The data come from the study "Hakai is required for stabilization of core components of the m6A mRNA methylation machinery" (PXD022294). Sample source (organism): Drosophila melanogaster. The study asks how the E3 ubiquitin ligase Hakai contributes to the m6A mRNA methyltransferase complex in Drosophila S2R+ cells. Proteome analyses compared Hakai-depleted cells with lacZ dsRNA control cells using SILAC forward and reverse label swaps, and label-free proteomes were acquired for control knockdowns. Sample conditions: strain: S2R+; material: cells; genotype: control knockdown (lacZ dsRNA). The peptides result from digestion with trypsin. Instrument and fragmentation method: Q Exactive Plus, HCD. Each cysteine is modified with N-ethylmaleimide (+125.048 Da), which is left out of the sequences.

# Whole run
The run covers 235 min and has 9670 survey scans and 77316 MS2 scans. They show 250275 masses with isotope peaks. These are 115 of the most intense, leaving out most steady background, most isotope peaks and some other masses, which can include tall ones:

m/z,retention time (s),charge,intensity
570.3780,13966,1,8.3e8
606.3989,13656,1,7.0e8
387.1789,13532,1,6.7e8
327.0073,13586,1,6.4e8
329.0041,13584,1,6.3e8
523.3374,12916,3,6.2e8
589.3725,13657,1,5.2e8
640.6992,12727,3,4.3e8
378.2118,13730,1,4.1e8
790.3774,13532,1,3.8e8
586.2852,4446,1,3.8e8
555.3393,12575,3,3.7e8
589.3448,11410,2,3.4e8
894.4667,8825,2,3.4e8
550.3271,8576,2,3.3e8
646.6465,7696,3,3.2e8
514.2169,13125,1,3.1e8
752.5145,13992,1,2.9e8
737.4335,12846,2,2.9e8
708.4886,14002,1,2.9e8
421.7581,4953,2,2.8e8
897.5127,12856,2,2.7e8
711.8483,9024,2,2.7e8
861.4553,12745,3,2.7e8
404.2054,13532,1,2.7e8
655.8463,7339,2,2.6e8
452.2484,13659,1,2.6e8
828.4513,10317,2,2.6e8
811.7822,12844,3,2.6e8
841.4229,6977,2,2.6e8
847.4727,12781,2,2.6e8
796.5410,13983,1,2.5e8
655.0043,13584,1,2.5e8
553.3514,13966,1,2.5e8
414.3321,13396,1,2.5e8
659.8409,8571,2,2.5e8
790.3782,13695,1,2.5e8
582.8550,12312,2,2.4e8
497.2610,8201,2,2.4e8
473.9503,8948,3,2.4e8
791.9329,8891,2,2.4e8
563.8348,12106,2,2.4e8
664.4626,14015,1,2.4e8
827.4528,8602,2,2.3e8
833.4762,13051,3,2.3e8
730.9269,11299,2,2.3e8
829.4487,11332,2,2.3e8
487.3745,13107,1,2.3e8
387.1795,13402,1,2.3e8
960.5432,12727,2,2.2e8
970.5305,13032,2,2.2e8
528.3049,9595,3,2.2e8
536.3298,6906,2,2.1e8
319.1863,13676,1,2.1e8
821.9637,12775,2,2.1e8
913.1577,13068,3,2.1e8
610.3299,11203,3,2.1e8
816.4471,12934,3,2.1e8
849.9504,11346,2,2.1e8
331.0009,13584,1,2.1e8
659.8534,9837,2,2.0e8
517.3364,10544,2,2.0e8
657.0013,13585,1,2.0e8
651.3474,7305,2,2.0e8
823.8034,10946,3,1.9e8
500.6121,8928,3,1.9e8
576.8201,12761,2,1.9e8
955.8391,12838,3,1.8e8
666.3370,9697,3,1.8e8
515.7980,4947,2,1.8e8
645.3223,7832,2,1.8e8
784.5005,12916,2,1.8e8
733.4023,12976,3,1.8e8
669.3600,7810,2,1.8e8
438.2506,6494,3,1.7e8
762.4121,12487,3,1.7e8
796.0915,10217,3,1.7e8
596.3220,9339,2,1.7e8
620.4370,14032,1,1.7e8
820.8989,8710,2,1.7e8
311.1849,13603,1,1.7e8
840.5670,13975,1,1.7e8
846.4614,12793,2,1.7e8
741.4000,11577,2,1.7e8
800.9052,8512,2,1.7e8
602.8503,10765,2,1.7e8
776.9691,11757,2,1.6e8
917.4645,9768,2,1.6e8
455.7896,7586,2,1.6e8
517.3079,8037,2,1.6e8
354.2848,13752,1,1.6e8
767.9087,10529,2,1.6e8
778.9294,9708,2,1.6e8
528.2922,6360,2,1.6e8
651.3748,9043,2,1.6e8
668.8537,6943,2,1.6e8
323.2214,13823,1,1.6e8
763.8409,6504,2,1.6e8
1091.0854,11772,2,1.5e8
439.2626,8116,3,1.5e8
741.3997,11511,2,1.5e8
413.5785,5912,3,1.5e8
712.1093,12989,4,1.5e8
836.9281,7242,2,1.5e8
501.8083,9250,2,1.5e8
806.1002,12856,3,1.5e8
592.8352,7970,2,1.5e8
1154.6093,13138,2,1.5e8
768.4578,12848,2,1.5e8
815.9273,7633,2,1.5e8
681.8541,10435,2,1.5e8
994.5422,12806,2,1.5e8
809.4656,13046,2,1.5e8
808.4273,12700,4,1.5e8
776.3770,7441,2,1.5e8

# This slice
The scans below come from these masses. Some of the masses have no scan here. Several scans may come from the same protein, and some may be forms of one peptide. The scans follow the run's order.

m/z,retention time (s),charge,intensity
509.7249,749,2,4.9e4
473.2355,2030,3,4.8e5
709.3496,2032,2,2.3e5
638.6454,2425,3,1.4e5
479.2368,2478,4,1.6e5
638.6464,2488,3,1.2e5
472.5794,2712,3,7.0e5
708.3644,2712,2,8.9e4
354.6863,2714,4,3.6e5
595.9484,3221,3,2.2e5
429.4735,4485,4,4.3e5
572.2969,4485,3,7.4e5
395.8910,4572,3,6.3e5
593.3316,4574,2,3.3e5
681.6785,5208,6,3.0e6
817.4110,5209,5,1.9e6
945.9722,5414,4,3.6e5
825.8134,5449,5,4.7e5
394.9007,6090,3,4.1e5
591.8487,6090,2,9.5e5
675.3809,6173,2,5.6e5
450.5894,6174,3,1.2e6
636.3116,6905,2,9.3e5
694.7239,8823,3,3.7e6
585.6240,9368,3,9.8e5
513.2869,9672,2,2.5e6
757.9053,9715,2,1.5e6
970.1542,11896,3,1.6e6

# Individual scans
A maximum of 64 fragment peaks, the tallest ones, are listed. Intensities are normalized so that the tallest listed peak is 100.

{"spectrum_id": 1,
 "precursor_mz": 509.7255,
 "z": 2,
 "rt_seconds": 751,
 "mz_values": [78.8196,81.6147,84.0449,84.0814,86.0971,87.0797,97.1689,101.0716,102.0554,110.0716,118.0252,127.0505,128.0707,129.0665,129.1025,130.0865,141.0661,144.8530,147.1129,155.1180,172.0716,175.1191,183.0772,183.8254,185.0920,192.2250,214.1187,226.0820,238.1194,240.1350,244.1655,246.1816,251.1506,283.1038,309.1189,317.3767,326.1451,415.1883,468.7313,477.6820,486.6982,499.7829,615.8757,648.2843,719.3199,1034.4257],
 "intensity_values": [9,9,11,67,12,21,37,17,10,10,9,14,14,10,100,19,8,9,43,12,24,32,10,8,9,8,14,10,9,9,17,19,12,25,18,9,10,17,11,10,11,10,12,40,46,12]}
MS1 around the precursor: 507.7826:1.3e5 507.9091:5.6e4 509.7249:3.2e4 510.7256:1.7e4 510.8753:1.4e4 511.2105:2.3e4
Assignment: GNQAGDDDVK (prob. 0.99)
Source protein: Eukaryotic translation initiation factor 5B (eIF5B, Q9NJH7)
Identified fragments: 129.1025: y1-18, 84.0814: immonium K-17, 719.3199: y7, 147.1129: y1, 648.2843: y6, 283.1038: b3-17, 172.0716: b2, 246.1816: y2, 130.0865: y1-17, 101.0716: immonium Q, 415.1883: y8-18^2, 84.0449: immonium Q-17

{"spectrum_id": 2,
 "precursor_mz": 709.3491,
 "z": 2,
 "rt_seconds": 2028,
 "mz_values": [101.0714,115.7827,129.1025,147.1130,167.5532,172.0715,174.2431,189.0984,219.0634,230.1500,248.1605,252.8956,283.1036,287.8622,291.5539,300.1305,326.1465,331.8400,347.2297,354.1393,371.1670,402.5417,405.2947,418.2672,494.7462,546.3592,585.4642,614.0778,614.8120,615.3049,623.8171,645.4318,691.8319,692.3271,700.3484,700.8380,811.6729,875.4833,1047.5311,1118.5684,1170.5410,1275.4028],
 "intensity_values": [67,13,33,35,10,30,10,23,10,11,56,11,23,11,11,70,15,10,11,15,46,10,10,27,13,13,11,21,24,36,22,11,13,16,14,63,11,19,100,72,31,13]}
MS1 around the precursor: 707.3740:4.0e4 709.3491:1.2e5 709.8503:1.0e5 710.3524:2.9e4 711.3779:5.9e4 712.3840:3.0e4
Relative to scan 1, the neutral mass is about 399.25 Da heavier. The peaks in common include that scan's b2 and y1. Shifted by that mass: scan 1's y2 to 645.4318 (y6 here), y6 to 1047.5311 (y10 here), y7 to 1118.5684 (y11 here).
Assignment: GNQAGDDDVKAVTK (prob. 0.99)
Source protein: Eukaryotic translation initiation factor 5B (eIF5B, Q9NJH7)
Identified fragments: 1047.5311: y10, 1118.5684: y11, 300.1305: b3, 101.0714: immonium Q, 700.8380: precursor-17^2, 248.1605: y2, 371.1670: b4, 615.3049: y12-17^2, 147.1130: y1, 129.1025: y1-18, 1170.5410: b12, 172.0715: b2, 418.2672: y4, 614.8120: y12-18^2, 283.1036: b3-17, 623.8171: y12^2, 875.4833: y8, 354.1393: b4-17, 700.3484: precursor-18^2, 546.3592: y5, 645.4318: y6, 230.1500: y2-18, 347.2297: y3

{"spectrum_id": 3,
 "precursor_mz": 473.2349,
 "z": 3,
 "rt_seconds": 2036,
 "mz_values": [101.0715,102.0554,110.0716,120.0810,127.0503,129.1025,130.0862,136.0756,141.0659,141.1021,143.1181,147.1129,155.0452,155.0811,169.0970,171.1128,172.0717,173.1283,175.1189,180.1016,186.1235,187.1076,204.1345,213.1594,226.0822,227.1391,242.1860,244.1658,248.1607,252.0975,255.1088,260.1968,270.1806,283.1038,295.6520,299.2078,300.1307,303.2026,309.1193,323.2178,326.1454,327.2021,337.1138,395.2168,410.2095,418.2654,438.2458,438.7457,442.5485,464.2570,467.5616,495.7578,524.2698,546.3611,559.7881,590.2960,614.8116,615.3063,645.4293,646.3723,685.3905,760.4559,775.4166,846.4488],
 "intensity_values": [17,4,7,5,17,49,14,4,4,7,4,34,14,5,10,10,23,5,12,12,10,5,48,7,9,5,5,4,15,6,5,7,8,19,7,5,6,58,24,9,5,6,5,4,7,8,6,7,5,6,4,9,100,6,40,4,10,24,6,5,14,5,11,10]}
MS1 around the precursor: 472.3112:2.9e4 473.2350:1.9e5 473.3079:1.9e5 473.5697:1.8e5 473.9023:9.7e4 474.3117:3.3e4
The same neutral mass as scan 2, in a different charge state and at about the same time. Recurring here: scan 2's b2, b3, y1, y2, y4, y5 and y6.
Assignment: GNQAGDDDVKAVTK (prob. 0.99)
Source protein: Eukaryotic translation initiation factor 5B (eIF5B, Q9NJH7)
Identified fragments: 524.2698: y10^2, 129.1025: y1-18, 559.7881: y11^2, 147.1129: y1, 615.3063: y12-17^2, 172.0717: b2, 283.1038: b3-17, 101.0715: immonium Q, 248.1607: y2, 130.0862: y1-17, 155.0452: b2-17, 614.8116: y12-18^2, 171.1128: internal-AV, 495.7578: y9^2, 323.2178: y6^2, 418.2654: y4, 438.7457: y8^2+i, 438.2458: y8^2, 546.3611: y5, 645.4293: y6, 300.1307: b3, 299.2078: internal-VKA, 760.4559: y7, 143.1181: internal-AV-28, 467.5616: precursor-17^3

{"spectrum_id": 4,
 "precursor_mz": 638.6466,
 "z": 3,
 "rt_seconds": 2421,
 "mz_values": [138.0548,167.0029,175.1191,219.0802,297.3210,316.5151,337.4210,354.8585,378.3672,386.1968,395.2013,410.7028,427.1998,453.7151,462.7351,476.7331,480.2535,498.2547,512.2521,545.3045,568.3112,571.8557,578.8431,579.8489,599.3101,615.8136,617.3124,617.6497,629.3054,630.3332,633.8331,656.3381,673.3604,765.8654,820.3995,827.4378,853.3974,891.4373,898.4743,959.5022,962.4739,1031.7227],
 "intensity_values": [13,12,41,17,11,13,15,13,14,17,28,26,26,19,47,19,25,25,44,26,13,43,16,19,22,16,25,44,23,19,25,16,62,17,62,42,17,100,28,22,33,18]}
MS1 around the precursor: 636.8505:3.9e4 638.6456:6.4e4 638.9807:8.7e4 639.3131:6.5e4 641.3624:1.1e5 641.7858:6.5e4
Assignment: KKGM(+31.99)SASMVAAM(+15.99)QEQLR (prob. 0.20); KKGMSASM(+31.99)VAAM(+15.99)QEQLR (prob. 0.15); another sequence or form (prob. 0.65)
Source protein: Eukaryotic translation initiation factor 5B (eIF5B, Q9NJH7), if the peptide is right
Identified fragments for the leading candidate: 891.4373: y7, 820.3995: y6, 673.3604: y5, 512.2521: b10^2, 827.4378: y7-64, 175.1191: y1, 962.4739: y8, 898.4743: y8-64, 410.7028: y6^2, 427.1998: b8^2, 545.3045: y4, 617.3124: b6-18, 476.7331: b9^2, 853.3974: b8, 219.0802: internal-SM, 656.3381: y5-17

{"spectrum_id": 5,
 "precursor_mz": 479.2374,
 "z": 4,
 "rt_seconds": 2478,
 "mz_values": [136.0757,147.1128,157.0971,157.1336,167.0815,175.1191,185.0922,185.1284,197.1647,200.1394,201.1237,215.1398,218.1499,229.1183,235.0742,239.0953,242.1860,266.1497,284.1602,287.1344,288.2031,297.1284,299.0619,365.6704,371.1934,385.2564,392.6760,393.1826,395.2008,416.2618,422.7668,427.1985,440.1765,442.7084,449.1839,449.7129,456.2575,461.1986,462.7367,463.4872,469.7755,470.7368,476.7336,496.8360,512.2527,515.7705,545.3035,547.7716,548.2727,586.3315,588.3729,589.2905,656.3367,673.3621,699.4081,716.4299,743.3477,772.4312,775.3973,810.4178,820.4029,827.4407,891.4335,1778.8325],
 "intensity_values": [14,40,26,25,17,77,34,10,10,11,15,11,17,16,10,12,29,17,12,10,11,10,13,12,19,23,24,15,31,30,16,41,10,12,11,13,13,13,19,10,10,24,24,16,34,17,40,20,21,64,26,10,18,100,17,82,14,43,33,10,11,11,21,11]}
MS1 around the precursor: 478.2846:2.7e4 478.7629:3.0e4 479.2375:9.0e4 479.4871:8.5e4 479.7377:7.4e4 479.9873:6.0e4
Assignment: KKGMSASM(+31.99)VAAM(+15.99)QEQLR (prob. 0.50); KKGM(+31.99)SASMVAAM(+15.99)QEQLR (prob. 0.35); another sequence or form (prob. 0.15)
Source protein: Eukaryotic translation initiation factor 5B (eIF5B, Q9NJH7)
Identified fragments for the leading candidate: 673.3621: y5, 175.1191: y1, 427.1985: b8^2, 545.3035: y4, 512.2527: b10^2, 416.2618: y3, 476.7336: b9^2, 891.4335: y7, 548.2727: b11^2+i, 547.7716: b11^2, 371.1934: internal-EQL, 656.3367: y5-17, 820.4029: y6, 827.4407: y7-64, 288.2031: y2

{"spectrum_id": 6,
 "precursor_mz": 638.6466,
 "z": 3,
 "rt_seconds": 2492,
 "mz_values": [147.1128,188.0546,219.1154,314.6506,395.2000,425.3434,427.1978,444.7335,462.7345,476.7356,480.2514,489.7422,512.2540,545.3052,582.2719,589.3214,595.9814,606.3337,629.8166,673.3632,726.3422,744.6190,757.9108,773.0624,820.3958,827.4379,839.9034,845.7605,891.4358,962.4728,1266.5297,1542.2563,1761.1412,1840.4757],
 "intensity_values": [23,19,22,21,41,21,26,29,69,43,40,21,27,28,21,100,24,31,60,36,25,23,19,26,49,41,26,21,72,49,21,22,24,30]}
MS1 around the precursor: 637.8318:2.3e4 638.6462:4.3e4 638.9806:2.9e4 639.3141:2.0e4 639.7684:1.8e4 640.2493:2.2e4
Assignment: KKGMSASM(+31.99)VAAM(+15.99)QEQLR (prob. 0.20); KKGM(+31.99)SASMVAAM(+15.99)QEQLR (prob. 0.15); another sequence or form (prob. 0.65)
Source protein: Eukaryotic translation initiation factor 5B (eIF5B, Q9NJH7), if the peptide is right
Identified fragments for the leading candidate: 891.4358: y7, 962.4728: y8, 820.3958: y6, 476.7356: b9^2, 827.4379: y7-64, 673.3632: y5, 545.3052: y4, 512.2540: b10^2, 427.1978: b8^2, 726.3422: y13-18^2

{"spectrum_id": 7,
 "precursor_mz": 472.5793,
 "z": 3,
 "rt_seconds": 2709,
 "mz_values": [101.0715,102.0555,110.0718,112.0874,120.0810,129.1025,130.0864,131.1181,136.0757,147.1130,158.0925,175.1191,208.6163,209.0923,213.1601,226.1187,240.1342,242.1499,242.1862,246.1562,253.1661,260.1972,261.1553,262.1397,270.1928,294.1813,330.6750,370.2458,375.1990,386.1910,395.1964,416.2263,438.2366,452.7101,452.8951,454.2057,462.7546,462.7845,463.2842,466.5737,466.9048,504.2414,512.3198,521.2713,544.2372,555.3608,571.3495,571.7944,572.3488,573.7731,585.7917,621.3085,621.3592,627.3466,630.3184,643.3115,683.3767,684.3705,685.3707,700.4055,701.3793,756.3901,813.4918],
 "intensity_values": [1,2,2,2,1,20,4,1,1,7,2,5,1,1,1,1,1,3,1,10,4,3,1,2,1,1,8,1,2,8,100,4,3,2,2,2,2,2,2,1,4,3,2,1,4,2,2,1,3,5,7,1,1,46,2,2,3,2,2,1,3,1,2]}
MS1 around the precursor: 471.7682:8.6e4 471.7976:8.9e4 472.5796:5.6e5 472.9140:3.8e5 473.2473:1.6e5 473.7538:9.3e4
Assignment: IRLEDEREEAR (prob. 0.99)
Source protein: Eukaryotic translation initiation factor 5B (eIF5B, Q9NJH7)
Identified fragments: 395.1964: y6^2, 627.3466: b5, 246.1562: y2, 386.1910: y6-18^2, 330.6750: y5^2, 585.7917: b9^2, 573.7731: y9^2, 175.1191: y1, 253.1661: b2-17, 544.2372: internal-EREE, 466.9048: precursor-17^3, 504.2414: y4, 102.0555: immonium E, 643.3115: y5-17, 375.1990: y3, 512.3198: b4, 112.0874: immonium R-17, 452.7101: y7^2, 158.0925: y1-17, 466.5737: precursor-18^3, 621.3085: b10^2, 756.3901: b6, 270.1928: b2, 521.2713: b8^2

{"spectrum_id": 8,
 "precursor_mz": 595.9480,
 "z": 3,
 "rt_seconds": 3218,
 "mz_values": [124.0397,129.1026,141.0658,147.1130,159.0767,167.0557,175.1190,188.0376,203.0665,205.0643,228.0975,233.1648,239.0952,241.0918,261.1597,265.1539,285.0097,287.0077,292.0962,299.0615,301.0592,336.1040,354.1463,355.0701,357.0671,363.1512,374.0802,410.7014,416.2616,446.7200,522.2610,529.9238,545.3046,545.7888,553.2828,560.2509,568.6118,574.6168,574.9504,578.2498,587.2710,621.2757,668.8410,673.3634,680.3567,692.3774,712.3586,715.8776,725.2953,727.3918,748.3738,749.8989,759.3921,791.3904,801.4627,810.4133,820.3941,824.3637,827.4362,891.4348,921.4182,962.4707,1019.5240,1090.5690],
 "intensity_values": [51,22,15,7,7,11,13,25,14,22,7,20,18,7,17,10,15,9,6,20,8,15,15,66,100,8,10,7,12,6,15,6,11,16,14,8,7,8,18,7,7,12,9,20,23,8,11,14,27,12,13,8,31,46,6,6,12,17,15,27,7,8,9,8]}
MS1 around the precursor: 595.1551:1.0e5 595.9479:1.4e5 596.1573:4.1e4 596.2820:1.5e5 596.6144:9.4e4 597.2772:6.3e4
Assignment: KGMSASM(+31.99)VAAM(+15.99)QEQLR (prob. 0.55); KGM(+31.99)SASMVAAM(+15.99)QEQLR (prob. 0.30); another sequence or form (prob. 0.15)
Source protein: Eukaryotic translation initiation factor 5B (eIF5B, Q9NJH7)
Identified fragments for the leading candidate: 725.2953: b7, 891.4348: y7, 673.3634: y5, 824.3637: b8, 827.4362: y7-64, 354.1463: b7-18^2, 175.1190: y1, 621.2757: b12^2, 416.2616: y3, 820.3941: y6, 545.3046: y4, 363.1512: b7^2, 962.4707: y8, 574.6168: precursor-64^3, 410.7014: y6^2

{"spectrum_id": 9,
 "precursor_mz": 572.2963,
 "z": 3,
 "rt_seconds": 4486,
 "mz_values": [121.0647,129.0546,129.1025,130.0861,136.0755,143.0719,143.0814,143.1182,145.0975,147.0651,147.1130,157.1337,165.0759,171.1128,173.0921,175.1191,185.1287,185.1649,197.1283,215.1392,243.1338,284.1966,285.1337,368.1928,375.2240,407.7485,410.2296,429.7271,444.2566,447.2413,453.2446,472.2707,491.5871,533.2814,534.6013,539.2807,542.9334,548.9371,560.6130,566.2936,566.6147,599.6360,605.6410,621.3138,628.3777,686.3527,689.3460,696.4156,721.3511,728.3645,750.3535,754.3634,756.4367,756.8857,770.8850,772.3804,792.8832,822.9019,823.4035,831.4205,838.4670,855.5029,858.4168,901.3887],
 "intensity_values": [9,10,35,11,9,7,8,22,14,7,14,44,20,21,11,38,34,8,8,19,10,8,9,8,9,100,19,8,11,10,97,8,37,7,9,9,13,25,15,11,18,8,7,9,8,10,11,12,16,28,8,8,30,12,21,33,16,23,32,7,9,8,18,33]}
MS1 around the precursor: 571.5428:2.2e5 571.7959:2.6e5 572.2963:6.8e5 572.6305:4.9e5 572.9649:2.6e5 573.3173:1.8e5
Assignment: LEDEREEARLEAVR (prob. 0.90)
Source protein: Eukaryotic translation initiation factor 5B (eIF5B, Q9NJH7)
Identified fragments: 407.7485: y7^2, 453.2446: y11^3, 175.1191: y1, 491.5871: y12^3, 901.3887: b7, 728.3645: y12-17^2, 770.8850: b13^2, 215.1392: a2, 566.6147: precursor-17^3, 721.3511: b12^2, 792.8832: y13-17^2, 566.2936: precursor-18^3, 243.1338: b2, 621.3138: b10^2, 534.6013: y13^3, 472.2707: y8^2

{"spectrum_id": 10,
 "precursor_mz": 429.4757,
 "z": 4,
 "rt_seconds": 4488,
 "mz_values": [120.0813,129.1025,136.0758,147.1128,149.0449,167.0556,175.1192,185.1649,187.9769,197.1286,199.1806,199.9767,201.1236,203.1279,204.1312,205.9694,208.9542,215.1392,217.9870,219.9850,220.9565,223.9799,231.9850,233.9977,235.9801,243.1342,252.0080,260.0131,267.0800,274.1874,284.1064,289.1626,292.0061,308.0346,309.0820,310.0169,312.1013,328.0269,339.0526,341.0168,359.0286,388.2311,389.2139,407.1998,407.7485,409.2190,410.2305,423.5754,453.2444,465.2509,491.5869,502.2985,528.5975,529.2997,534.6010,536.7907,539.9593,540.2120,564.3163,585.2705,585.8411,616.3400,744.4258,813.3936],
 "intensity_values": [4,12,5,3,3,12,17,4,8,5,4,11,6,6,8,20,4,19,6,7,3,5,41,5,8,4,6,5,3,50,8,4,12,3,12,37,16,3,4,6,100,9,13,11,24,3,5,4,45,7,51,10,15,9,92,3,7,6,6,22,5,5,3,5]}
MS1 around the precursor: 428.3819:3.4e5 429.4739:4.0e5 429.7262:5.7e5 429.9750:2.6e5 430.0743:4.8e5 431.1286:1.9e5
The same neutral mass as scan 9, in a different charge state and at about the same time. Recurring here: that scan's b2, y1, y7^2, y11^3, y12^3 and y13^3.
Assignment: LEDEREEARLEAVR (prob. 0.90)
Source protein: Eukaryotic translation initiation factor 5B (eIF5B, Q9NJH7)
Identified fragments: 534.6010: y13^3, 491.5869: y12^3, 274.1874: y2, 453.2444: y11^3, 407.7485: y7^2, 215.1392: a2, 175.1192: y1, 410.2305: y10^3, 243.1342: b2, 536.7907: y9^2

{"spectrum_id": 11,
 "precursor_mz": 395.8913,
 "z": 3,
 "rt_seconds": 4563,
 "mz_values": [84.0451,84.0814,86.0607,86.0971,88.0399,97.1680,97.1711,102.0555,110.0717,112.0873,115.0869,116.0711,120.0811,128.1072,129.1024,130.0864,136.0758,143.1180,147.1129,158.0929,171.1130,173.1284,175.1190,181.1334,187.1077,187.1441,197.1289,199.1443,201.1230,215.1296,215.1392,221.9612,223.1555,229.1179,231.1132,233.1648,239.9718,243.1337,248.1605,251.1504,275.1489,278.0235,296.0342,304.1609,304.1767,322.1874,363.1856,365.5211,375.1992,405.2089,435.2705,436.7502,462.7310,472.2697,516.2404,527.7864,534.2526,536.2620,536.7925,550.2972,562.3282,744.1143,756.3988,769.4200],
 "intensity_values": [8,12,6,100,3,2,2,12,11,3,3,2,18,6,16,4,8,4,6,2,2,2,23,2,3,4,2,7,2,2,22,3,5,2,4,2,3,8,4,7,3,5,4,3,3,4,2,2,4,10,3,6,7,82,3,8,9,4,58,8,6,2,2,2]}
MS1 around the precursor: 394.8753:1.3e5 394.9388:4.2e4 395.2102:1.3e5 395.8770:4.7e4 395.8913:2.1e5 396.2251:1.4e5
Assignment: LEAVRLEAER (prob. 0.95)
Source protein: Eukaryotic translation initiation factor 5B (eIF5B, Q9NJH7)
Identified fragments: 86.0971: immonium L/I, 472.2697: y8^2, 536.7925: y9^2, 175.1190: y1, 215.1392: a2, 102.0555: immonium E, 243.1337: b2, 84.0451: immonium E-18, 527.7864: y9-18^2, 436.7502: y7^2, 375.1992: y3, 143.1180: internal-AV-28, 304.1609: y2, 112.0873: immonium R-17, 756.3988: y6-17, 171.1130: internal-AV, 158.0929: y1-17
Apparently also in the isolation window: HIAIDVETER (3+), giving 251.1504: b2, 322.1874: b3, 405.2089: y3, 435.2705: b4, 534.2526: y4, 550.2972: b5

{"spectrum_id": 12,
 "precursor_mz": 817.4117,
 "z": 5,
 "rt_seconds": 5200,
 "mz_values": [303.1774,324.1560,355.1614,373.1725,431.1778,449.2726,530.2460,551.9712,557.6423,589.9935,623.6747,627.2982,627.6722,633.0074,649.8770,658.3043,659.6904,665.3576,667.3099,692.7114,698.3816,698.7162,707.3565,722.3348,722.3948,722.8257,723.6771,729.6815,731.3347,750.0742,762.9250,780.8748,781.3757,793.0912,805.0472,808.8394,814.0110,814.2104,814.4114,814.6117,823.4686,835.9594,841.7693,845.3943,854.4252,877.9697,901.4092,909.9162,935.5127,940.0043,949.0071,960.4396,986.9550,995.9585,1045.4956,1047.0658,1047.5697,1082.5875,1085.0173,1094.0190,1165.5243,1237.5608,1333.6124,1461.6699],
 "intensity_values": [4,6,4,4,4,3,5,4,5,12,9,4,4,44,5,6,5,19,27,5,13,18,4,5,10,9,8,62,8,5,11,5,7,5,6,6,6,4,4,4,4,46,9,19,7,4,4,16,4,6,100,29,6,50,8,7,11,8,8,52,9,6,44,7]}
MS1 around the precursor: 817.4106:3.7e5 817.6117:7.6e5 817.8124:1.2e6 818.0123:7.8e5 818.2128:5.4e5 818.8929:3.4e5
Assignment: AATEPKPKPVEKPAPEPEPVATEEVQPAAEEEEEKSSK (prob. 0.90)
Source protein: Eukaryotic translation initiation factor 5B (eIF5B, Q9NJH7)
Identified fragments: 949.0071: b18^2, 729.6815: y20^3, 1094.0190: y20^2, 995.9585: y18^2, 835.9594: b16^2, 1333.6124: y12, 633.0074: b18^3, 960.4396: y17^2, 667.3099: y12^2, 845.3943: y15^2, 665.3576: b19^3, 698.7162: b20^3+i, 909.9162: y16^2, 698.3816: b20^3, 589.9935: b17^3, 1047.5697: b20^2+i, 762.9250: b15-17^2, 1165.5243: y10, 722.8257: y13-17^2, 841.7693: b24^3, 1045.4956: y19^2, 1085.0173: y20-18^2, 1082.5875: b21^2, 731.3347: y13^2, 1047.0658: b20^2, 1461.6699: y13, 781.3757: y14^2+i, 814.0110: precursor-17^5, 324.1560: internal-PEP, 940.0043: b18-18^2, 658.3043: y12-18^2, 986.9550: y18-18^2, 805.0472: y22^3, 780.8748: y14^2, 557.6423: b16^3, 722.3348: y13-18^2, 814.4114: precursor-17^5+2i, 355.1614: b4-18, 373.1725: b4, 627.2982: internal-PVATEE, 814.6117: precursor-17^5+3i, 823.4686: b8, 431.1778: internal-ATEE, 814.2104: precursor-17^5+i, 901.4092: y16-17^2, 707.3565: y6, 449.2726: y4

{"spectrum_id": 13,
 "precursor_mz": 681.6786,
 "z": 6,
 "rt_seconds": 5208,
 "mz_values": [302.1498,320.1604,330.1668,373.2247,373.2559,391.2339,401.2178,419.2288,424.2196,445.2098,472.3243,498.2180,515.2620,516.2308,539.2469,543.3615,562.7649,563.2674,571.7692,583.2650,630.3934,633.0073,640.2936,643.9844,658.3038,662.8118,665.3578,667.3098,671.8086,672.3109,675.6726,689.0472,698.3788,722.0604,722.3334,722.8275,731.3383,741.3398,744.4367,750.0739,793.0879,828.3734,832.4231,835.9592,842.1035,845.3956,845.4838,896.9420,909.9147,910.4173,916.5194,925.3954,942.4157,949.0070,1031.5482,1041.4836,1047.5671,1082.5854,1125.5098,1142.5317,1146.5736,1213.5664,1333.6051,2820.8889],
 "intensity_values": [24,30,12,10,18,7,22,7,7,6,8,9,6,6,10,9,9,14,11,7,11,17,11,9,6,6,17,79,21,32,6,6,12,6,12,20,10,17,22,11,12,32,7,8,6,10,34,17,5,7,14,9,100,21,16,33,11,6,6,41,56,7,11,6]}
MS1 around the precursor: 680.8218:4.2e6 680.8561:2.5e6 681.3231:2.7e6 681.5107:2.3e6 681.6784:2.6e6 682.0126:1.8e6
Assignment: AATEPKPKPVEKPAPEPEPVATEEVQPAAEEEEEKSSK with an M+2 precursor (prob. 0.90)
Source protein: Eukaryotic translation initiation factor 5B (eIF5B, Q9NJH7)
Identified fragments: 667.3098: y12^2, 949.0070: b18^2, 722.8275: y13-17^2, 665.3578: b19^3, 633.0073: b18^3, 722.3334: y13-18^2, 698.3788: b20^3, 1333.6051: y12, 845.3956: y15^2, 731.3383: y13^2, 498.2180: internal-PAAEE, 835.9592: b16^2, 910.4173: y16^2+i, 583.2650: y10^2, 1082.5854: b21^2, 445.2098: y12^3, 658.3038: y12-18^2, 722.0604: b21^3, 516.2308: internal-EEEK, 909.9147: y16^2

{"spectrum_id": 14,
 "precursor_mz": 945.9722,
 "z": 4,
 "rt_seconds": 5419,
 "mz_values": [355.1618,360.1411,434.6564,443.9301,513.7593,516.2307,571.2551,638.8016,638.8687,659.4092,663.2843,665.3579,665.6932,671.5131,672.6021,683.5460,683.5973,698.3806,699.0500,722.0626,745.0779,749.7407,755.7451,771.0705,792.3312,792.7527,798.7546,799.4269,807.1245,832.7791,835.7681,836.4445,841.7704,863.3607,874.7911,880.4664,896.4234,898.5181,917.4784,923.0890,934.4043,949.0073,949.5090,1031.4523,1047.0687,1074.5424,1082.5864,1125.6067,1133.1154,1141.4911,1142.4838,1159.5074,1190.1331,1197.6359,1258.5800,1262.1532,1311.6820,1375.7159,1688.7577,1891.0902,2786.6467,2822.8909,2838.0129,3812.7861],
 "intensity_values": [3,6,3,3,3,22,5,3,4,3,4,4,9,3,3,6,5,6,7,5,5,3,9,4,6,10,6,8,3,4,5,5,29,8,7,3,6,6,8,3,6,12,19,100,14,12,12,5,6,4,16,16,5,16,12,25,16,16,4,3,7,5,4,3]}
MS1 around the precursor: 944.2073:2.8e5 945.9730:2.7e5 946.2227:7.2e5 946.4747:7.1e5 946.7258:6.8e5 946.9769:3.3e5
Against scan 12, the neutral mass is about 302.16 Da lighter. Recurring here: scan 12's b18^2, b19^3, b20^2, b20^3, b21^2 and b24^3. Shifted by that mass, divided by the ion's charge: that scan's y10 to 863.3607 (y7 here), y12 to 1031.4523 (y9 here), y12^2 to 516.2307 (y9^2 here), y13 to 1159.5074 (y10 here).
Assignment: AATEPKPKPVEKPAPEPEPVATEEVQPAAEEEEEK (prob. 0.90)
Source protein: Eukaryotic translation initiation factor 5B (eIF5B, Q9NJH7)
Identified fragments: 1031.4523: y9, 841.7704: b24^3, 1262.1532: b24^2, 516.2307: y9^2, 949.5090: b18^2+i, 1197.6359: b23^2, 1159.5074: y10, 1142.4838: y10-17, 1311.6820: b25^2, 1375.7159: b26^2, 1047.0687: b20^2, 949.0073: b18^2, 1082.5864: b21^2, 1258.5800: y11, 755.7451: b22^3, 665.6932: b19^3+i, 863.3607: y7, 917.4784: b26^3, 874.7911: b25^3, 698.3806: b20^3, 934.4043: y8, 798.7546: b23^3, 360.1411: internal-TEE, 792.3312: y6, 1133.1154: b22^2, 571.2551: y10-18^2, 722.0626: b21^3, 665.3579: b19^3, 1141.4911: y10-18, 663.2843: y5, 638.8687: b12^2, 1688.7577: y15, 355.1618: b4-18

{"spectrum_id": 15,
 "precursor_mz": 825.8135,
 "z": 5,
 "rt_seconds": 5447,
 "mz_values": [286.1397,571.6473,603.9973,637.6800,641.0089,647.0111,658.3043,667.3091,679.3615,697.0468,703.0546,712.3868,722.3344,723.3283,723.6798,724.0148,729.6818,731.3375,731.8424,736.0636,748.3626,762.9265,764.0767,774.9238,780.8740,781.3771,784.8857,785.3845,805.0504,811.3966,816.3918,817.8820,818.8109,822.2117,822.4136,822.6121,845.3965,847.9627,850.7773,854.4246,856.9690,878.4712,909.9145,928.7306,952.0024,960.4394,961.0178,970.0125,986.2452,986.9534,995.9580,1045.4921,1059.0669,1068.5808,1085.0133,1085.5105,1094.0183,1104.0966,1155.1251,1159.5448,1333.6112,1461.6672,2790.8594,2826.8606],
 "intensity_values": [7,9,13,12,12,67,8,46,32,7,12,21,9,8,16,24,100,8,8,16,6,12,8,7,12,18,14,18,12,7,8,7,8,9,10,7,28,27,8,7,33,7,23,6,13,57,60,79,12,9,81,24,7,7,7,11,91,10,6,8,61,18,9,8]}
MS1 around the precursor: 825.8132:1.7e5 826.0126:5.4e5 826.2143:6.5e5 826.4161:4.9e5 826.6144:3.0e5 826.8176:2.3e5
Assignment: (+42.01)-AATEPKPKPVEKPAPEPEPVATEEVQPAAEEEEEKSSK (prob. 0.35); another sequence or form (prob. 0.65)
Source protein: Eukaryotic translation initiation factor 5B (eIF5B, Q9NJH7), if the peptide is right
Identified fragments: 729.6818: y20^3, 1094.0183: y20^2, 995.9580: y18^2, 970.0125: b18^2, 647.0111: b18^3, 1333.6112: y12, 960.4394: y17^2, 667.3091: y12^2, 856.9690: b16^2, 679.3615: b19^3, 845.3965: y15^2, 847.9627: b16-18^2, 1045.4921: y19^2, 909.9145: y16^2, 712.3868: b20^3, 781.3771: y14^2+i, 1461.6672: y13, 736.0636: b21^3, 603.9973: b17^3, 780.8740: y14^2, 805.0504: y22^3, 1085.5105: y20-17^2, 822.4136: precursor-17^5, 571.6473: b16^3, 722.3344: y13-18^2, 986.9534: y18-18^2, 822.2117: precursor-18^5, 731.8424: y13^2+i, 731.3375: y13^2, 658.3043: y12-18^2, 822.6121: precursor-17^5+i, 1085.0133: y20-18^2, 286.1397: b3, 1059.0669: b20-18^2

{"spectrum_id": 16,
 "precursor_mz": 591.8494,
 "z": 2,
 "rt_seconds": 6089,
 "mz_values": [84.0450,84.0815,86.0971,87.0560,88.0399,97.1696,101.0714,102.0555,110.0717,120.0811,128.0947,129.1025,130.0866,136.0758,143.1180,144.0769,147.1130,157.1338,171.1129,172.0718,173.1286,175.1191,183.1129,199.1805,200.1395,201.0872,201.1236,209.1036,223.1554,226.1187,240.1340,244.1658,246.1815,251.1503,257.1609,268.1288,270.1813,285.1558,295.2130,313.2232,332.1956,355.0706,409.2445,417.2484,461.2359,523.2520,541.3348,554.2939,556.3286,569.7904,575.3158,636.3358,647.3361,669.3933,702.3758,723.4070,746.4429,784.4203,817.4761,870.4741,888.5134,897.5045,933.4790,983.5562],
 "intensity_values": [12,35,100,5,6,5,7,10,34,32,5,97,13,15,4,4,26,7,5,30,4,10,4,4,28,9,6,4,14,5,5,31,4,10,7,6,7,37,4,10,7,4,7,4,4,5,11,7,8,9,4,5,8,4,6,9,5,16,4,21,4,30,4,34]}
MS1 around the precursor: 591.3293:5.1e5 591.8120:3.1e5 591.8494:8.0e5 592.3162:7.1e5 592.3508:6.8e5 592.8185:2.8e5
Assignment: AKLFTNVYVK (prob. 0.99)
Source protein: Polyadenylate-binding protein (pAbp, P21187)
Identified fragments: 86.0971: immonium L/I, 129.1025: y1-18, 84.0815: immonium K-17, 983.5562: y8, 120.0811: immonium F, 200.1395: b2, 147.1130: y1, 870.4741: y7, 136.0758: immonium Y, 130.0866: y1-17, 313.2232: b3, 723.4070: y6, 556.3286: y9^2, 409.2445: y3, 87.0560: immonium N, 183.1129: b2-17, 295.2130: b3-18, 246.1815: y2

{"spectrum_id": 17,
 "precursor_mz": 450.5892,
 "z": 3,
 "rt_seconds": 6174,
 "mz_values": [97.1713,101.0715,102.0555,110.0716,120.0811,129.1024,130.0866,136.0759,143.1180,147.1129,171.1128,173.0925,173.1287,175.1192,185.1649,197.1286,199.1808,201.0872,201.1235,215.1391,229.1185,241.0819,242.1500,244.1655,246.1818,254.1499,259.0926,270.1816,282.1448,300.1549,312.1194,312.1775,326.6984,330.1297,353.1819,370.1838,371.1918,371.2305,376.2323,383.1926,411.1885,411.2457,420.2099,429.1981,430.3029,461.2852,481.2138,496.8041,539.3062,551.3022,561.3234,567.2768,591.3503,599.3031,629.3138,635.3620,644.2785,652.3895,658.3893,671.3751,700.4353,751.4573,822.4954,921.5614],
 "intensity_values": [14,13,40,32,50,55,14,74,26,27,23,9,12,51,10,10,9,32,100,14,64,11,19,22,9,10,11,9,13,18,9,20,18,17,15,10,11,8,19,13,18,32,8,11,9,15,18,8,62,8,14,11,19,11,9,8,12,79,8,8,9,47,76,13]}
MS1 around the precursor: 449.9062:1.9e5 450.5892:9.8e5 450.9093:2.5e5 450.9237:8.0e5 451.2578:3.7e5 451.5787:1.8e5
Assignment: VEEAVAVLQVHR (prob. 0.99)
Source protein: Polyadenylate-binding protein (pAbp, P21187)
Identified fragments: 201.1235: a2, 652.3895: y5, 822.4954: y7, 229.1185: b2, 539.3062: y4, 175.1192: y1, 751.4573: y6, 102.0555: immonium E, 110.0716: immonium H, 201.0872: internal-EA, 411.2457: y3, 143.1180: internal-AV-28, 171.1128: internal-AV, 312.1775: y2, 242.1500: internal-LQ, 376.2323: y6^2, 300.1549: internal-EAV, 326.6984: y5^2, 411.1885: b4-18, 330.1297: internal-EEA, 461.2852: y8^2, 561.3234: y10^2, 101.0715: immonium Q, 282.1448: internal-EAV-18, 921.5614: y8, 429.1981: b4, 371.1918: internal-EAVA, 241.0819: internal-EE-18, 259.0926: internal-EE, 599.3031: b6, 312.1194: internal-EEA-18, 173.0925: internal-EA-28, 270.1816: internal-VAV, 496.8041: y9^2, 635.3620: y5-17

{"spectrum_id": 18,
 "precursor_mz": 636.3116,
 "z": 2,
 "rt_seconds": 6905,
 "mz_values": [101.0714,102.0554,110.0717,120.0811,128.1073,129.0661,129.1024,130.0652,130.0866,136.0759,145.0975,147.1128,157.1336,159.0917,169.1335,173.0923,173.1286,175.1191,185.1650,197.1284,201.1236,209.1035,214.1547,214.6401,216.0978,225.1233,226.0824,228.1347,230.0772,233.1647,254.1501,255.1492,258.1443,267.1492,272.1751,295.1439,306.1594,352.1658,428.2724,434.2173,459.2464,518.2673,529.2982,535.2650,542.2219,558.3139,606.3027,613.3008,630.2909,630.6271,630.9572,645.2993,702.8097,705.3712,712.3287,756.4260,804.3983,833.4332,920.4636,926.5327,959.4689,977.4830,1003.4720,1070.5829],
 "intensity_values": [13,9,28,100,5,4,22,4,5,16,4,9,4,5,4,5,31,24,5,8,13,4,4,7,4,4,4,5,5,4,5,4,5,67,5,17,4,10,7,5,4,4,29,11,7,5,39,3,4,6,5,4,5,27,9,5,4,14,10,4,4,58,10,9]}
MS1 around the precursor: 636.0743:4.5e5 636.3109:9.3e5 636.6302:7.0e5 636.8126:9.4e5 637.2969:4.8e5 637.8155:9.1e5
Assignment: FFGSQVATQMR (prob. 0.99)
Source protein: Polyadenylate-binding protein (pAbp, P21187)
Identified fragments: 120.0811: immonium F, 267.1492: a2, 977.4830: y9, 606.3027: y5, 705.3712: y6, 175.1191: y1, 295.1439: b2, 833.4332: y7, 101.0714: immonium Q, 535.2650: y4, 352.1658: b3, 920.4636: y8, 228.1347: internal-QV, 434.2173: y3, 173.0923: internal-AT, 959.4689: y9-18, 145.0975: internal-AT-28, 216.0978: internal-SQ, 306.1594: y2

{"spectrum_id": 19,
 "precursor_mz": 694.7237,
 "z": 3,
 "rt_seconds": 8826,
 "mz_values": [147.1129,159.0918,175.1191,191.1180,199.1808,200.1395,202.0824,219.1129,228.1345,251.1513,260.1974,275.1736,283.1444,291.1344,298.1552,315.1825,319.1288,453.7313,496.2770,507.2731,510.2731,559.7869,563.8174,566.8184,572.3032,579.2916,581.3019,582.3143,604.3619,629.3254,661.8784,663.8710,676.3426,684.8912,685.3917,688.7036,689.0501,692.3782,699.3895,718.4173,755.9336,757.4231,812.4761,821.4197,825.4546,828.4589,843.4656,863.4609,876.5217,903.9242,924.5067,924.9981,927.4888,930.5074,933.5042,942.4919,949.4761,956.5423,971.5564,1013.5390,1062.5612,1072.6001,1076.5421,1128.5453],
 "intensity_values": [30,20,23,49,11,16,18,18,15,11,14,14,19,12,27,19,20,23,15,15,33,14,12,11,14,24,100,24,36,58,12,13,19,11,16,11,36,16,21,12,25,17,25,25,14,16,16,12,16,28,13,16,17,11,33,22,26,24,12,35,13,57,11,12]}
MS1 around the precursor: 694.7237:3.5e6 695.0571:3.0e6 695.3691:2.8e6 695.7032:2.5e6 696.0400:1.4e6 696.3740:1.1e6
Assignment: NSEKLIASLLANAKPQEQK (prob. 0.99)
Source protein: Polyadenylate-binding protein (pAbp, P21187)
Identified fragments: 629.3254: y5, 689.0501: precursor-17^3, 1013.5390: y9, 147.1129: y1, 812.4761: y15^2, 755.9336: y14^2, 956.5423: b9, 942.4919: y8, 699.3895: y13^2, 202.0824: b2, 757.4231: y6, 685.3917: b6, 843.4656: b8, 828.4589: y7, 876.5217: y16^2, 507.2731: y9^2, 572.3032: b5, 825.4546: b8-18, 275.1736: y2, 663.8710: y12^2, 718.4173: b14-18^2, 563.8174: y10^2

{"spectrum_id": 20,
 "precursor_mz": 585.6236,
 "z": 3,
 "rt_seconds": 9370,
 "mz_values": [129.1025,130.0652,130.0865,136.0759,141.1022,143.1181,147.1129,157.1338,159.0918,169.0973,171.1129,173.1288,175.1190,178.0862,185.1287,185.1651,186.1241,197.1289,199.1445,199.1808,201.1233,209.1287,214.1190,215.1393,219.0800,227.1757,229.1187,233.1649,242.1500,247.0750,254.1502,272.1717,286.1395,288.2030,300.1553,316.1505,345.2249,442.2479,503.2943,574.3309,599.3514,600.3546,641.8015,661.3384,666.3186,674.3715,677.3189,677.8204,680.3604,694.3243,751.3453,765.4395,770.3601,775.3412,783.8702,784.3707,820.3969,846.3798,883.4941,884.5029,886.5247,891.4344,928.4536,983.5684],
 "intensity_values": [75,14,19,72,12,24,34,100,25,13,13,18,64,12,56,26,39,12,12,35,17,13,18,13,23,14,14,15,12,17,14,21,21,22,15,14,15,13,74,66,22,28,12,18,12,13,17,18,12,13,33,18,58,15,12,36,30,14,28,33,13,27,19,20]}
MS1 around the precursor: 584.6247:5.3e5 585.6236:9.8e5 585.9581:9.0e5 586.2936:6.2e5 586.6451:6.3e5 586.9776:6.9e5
Assignment: KGMSASMVAAM(+15.99)QEQLR with an M+1 precursor (prob. 0.25); another sequence or form (prob. 0.75)
Source protein: Eukaryotic translation initiation factor 5B (eIF5B, Q9NJH7), if the peptide is right
Identified fragments: 175.1190: y1, 186.1241: b2, 820.3969: y6, 891.4344: y7, 288.2030: y2, 775.3412: b8-17, 846.3798: b9-17, 169.0973: b2-17

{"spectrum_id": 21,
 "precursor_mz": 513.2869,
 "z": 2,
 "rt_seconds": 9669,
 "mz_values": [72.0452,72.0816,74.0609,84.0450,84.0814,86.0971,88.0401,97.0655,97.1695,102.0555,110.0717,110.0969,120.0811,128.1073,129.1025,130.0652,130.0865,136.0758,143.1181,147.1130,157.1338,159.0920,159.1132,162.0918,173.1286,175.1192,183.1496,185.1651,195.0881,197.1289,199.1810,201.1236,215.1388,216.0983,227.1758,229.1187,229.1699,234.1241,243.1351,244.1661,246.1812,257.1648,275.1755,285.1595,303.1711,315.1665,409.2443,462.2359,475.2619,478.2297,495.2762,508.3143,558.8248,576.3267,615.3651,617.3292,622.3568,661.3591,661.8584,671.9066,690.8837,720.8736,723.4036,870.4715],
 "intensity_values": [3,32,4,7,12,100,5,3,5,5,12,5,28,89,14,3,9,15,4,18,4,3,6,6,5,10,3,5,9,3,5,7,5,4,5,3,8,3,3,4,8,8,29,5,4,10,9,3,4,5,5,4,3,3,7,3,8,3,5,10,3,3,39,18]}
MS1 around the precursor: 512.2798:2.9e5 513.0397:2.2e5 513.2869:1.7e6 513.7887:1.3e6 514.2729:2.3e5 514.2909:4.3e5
Against scan 16, the neutral mass is about 157.12 Da lighter. Shared peaks include that scan's y1, y2, y3, y6 and y7.
Assignment: (+42.01)-LFTNVYVK (prob. 0.85); another sequence or form (prob. 0.15)
Source protein: Polyadenylate-binding protein (pAbp, P21187)
Identified fragments: 86.0971: immonium L/I, 128.1073: a1, 723.4036: y6, 72.0816: immonium V, 275.1755: a2, 120.0811: immonium F, 147.1130: y1, 870.4715: y7, 136.0758: immonium Y, 129.1025: y1-18, 84.0814: immonium K-17, 315.1665: internal-TNV, 409.2443: y3, 130.0865: y1-17, 622.3568: y5, 246.1812: y2, 285.1595: b2-18, 478.2297: internal-TNVY, 216.0983: internal-TN, 74.0609: immonium T, 303.1711: b2, 508.3143: y4, 617.3292: b5, 462.2359: internal-FTNV

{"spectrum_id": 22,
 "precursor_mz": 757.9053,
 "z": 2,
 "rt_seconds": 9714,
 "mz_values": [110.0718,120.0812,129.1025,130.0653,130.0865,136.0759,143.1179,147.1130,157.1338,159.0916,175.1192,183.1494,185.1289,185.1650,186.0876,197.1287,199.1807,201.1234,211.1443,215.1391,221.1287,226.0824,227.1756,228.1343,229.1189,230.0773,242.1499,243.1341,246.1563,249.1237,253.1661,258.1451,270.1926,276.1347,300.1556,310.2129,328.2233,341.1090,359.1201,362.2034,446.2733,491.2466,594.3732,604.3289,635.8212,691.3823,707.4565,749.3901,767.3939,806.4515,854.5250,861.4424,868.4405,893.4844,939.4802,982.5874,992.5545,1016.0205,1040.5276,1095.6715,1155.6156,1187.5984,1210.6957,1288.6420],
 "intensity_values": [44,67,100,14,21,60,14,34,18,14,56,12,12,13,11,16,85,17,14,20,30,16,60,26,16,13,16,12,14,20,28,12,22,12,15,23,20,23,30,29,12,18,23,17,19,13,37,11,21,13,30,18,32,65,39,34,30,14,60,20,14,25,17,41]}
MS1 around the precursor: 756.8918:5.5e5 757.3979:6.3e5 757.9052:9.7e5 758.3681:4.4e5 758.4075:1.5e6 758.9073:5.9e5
Assignment: LLTFTATYLESQK (prob. 0.99)
Source protein: LP04066p (C7LAC5)
Identified fragments: 129.1025: y1-18, 199.1807: a2, 120.0812: immonium F, 893.4844: b8-18, 227.1756: b2, 1040.5276: y9, 136.0759: immonium Y, 1288.6420: y11, 939.4802: y8, 147.1130: y1, 868.4405: y7, 221.1287: internal-TF-28, 362.2034: y3, 1187.5984: y10, 310.2129: b3-18, 767.3939: y6, 130.0865: y1-17, 249.1237: internal-TF, 215.1391: internal-LT, 328.2233: b3, 635.8212: y11-18^2, 491.2466: y4, 604.3289: y5, 197.1287: internal-LT-18, 258.1451: y2-17, 243.1341: internal-LE, 749.3901: precursor-17^2

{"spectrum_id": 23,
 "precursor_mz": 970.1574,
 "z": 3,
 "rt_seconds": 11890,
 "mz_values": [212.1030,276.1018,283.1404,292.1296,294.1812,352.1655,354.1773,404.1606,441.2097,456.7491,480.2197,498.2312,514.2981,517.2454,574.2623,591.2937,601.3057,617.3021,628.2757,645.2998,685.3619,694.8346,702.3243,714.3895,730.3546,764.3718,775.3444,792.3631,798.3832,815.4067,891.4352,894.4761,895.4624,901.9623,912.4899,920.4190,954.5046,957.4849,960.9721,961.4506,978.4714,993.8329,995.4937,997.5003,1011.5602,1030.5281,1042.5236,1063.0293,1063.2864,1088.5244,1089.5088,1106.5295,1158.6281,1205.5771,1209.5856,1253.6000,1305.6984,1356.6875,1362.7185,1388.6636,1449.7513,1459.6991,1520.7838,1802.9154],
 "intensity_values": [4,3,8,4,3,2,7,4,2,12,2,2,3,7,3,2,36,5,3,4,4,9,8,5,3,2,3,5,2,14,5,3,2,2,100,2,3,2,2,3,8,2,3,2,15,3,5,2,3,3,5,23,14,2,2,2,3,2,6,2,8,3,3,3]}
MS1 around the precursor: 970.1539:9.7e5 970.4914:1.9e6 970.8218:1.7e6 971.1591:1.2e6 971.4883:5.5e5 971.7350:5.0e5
Assignment: M(+15.99)QQLGQIYQPNAASGFFVPTLPSNQR (prob. 0.90)
Source protein: Polyadenylate-binding protein (pAbp, P21187)
Identified fragments: 912.4899: y8, 601.3057: y5, 1106.5295: b9, 1011.5602: y9, 1158.6281: y10, 815.4067: b7, 456.7491: y8^2, 283.1404: internal-PNA, 978.4714: b8, 702.3243: b6, 1449.7513: y13, 517.2454: b4, 354.1773: internal-PNAA, 1362.7185: y12, 1089.5088: b9-17, 714.3895: y6, 404.1606: b3, 212.1030: b2-64, 292.1296: internal-YQ, 574.2623: b5, 1520.7838: y14, 961.4506: b8-17, 1459.6991: b13, 1088.5244: b9-18, 1305.6984: y11, 276.1018: b2, 894.4761: y8-18, 1802.9154: y17, 441.2097: internal-PNAAS, 798.3832: b7-17, 352.1655: internal-GFF, 901.9623: y17^2, 957.4849: y18-17^2, 1388.6636: b12, 895.4624: y8-17, 498.2312: internal-PNAASG

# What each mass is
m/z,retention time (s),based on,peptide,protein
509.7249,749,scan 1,GNQAGDDDVK,eIF5B
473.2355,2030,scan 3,GNQAGDDDVKAVTK,eIF5B
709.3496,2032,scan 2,GNQAGDDDVKAVTK,eIF5B
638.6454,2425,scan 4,KKGM(+31.99)SASMVAAM(+15.99)QEQLR (only a guess),"eIF5B, if the peptide is right"
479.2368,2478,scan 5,KKGMSASM(+31.99)VAAM(+15.99)QEQLR (site uncertain),eIF5B
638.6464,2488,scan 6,KKGMSASM(+31.99)VAAM(+15.99)QEQLR (only a guess),"eIF5B, if the peptide is right"
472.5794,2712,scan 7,IRLEDEREEAR,eIF5B
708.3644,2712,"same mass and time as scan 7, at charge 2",IRLEDEREEAR,eIF5B
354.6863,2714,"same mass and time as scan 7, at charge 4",IRLEDEREEAR,eIF5B
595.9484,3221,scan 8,KGMSASM(+31.99)VAAM(+15.99)QEQLR (site uncertain),eIF5B
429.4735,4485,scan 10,LEDEREEARLEAVR,eIF5B
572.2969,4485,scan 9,LEDEREEARLEAVR,eIF5B
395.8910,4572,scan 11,LEAVRLEAER,eIF5B
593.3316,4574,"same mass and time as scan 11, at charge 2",LEAVRLEAER,eIF5B
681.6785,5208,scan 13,AATEPKPKPVEKPAPEPEPVATEEVQPAAEEEEEKSSK with an M+2 precursor,eIF5B
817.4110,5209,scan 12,AATEPKPKPVEKPAPEPEPVATEEVQPAAEEEEEKSSK,eIF5B
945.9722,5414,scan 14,AATEPKPKPVEKPAPEPEPVATEEVQPAAEEEEEK,eIF5B
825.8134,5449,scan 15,(+42.01)-AATEPKPKPVEKPAPEPEPVATEEVQPAAEEEEEKSSK (only a guess),"eIF5B, if the peptide is right"
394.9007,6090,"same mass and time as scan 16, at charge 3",AKLFTNVYVK,pAbp
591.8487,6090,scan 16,AKLFTNVYVK,pAbp
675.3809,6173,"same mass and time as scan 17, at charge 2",VEEAVAVLQVHR,pAbp
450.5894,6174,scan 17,VEEAVAVLQVHR,pAbp
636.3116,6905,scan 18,FFGSQVATQMR,pAbp
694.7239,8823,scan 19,NSEKLIASLLANAKPQEQK,pAbp
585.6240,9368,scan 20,KGMSASMVAAM(+15.99)QEQLR with an M+1 precursor (only a guess),"eIF5B, if the peptide is right"
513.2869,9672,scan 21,(+42.01)-LFTNVYVK,pAbp
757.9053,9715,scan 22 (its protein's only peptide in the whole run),LLTFTATYLESQK,LP04066p (C7LAC5) (rests on one peptide)
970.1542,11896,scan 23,M(+15.99)QQLGQIYQPNAASGFFVPTLPSNQR,pAbp

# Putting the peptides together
- Scans 1, 2, 3, 5, 7, 8, 9, 10, 11, 12, 13 and 14: 9 peptides of Eukaryotic translation initiation factor 5B (eIF5B, Q9NJH7). These scans cover residues 44-57, 237-274, 296-312 and 329-349 of its 1144 residues. Scans 4, 6, 15 and 20 may belong here too.
- Scans 16, 17, 18, 19, 21 and 23: 6 peptides of Polyadenylate-binding protein (pAbp, P21187). These scans cover residues 179-188, 385-421, 551-569 and 617-628 of its 634 residues.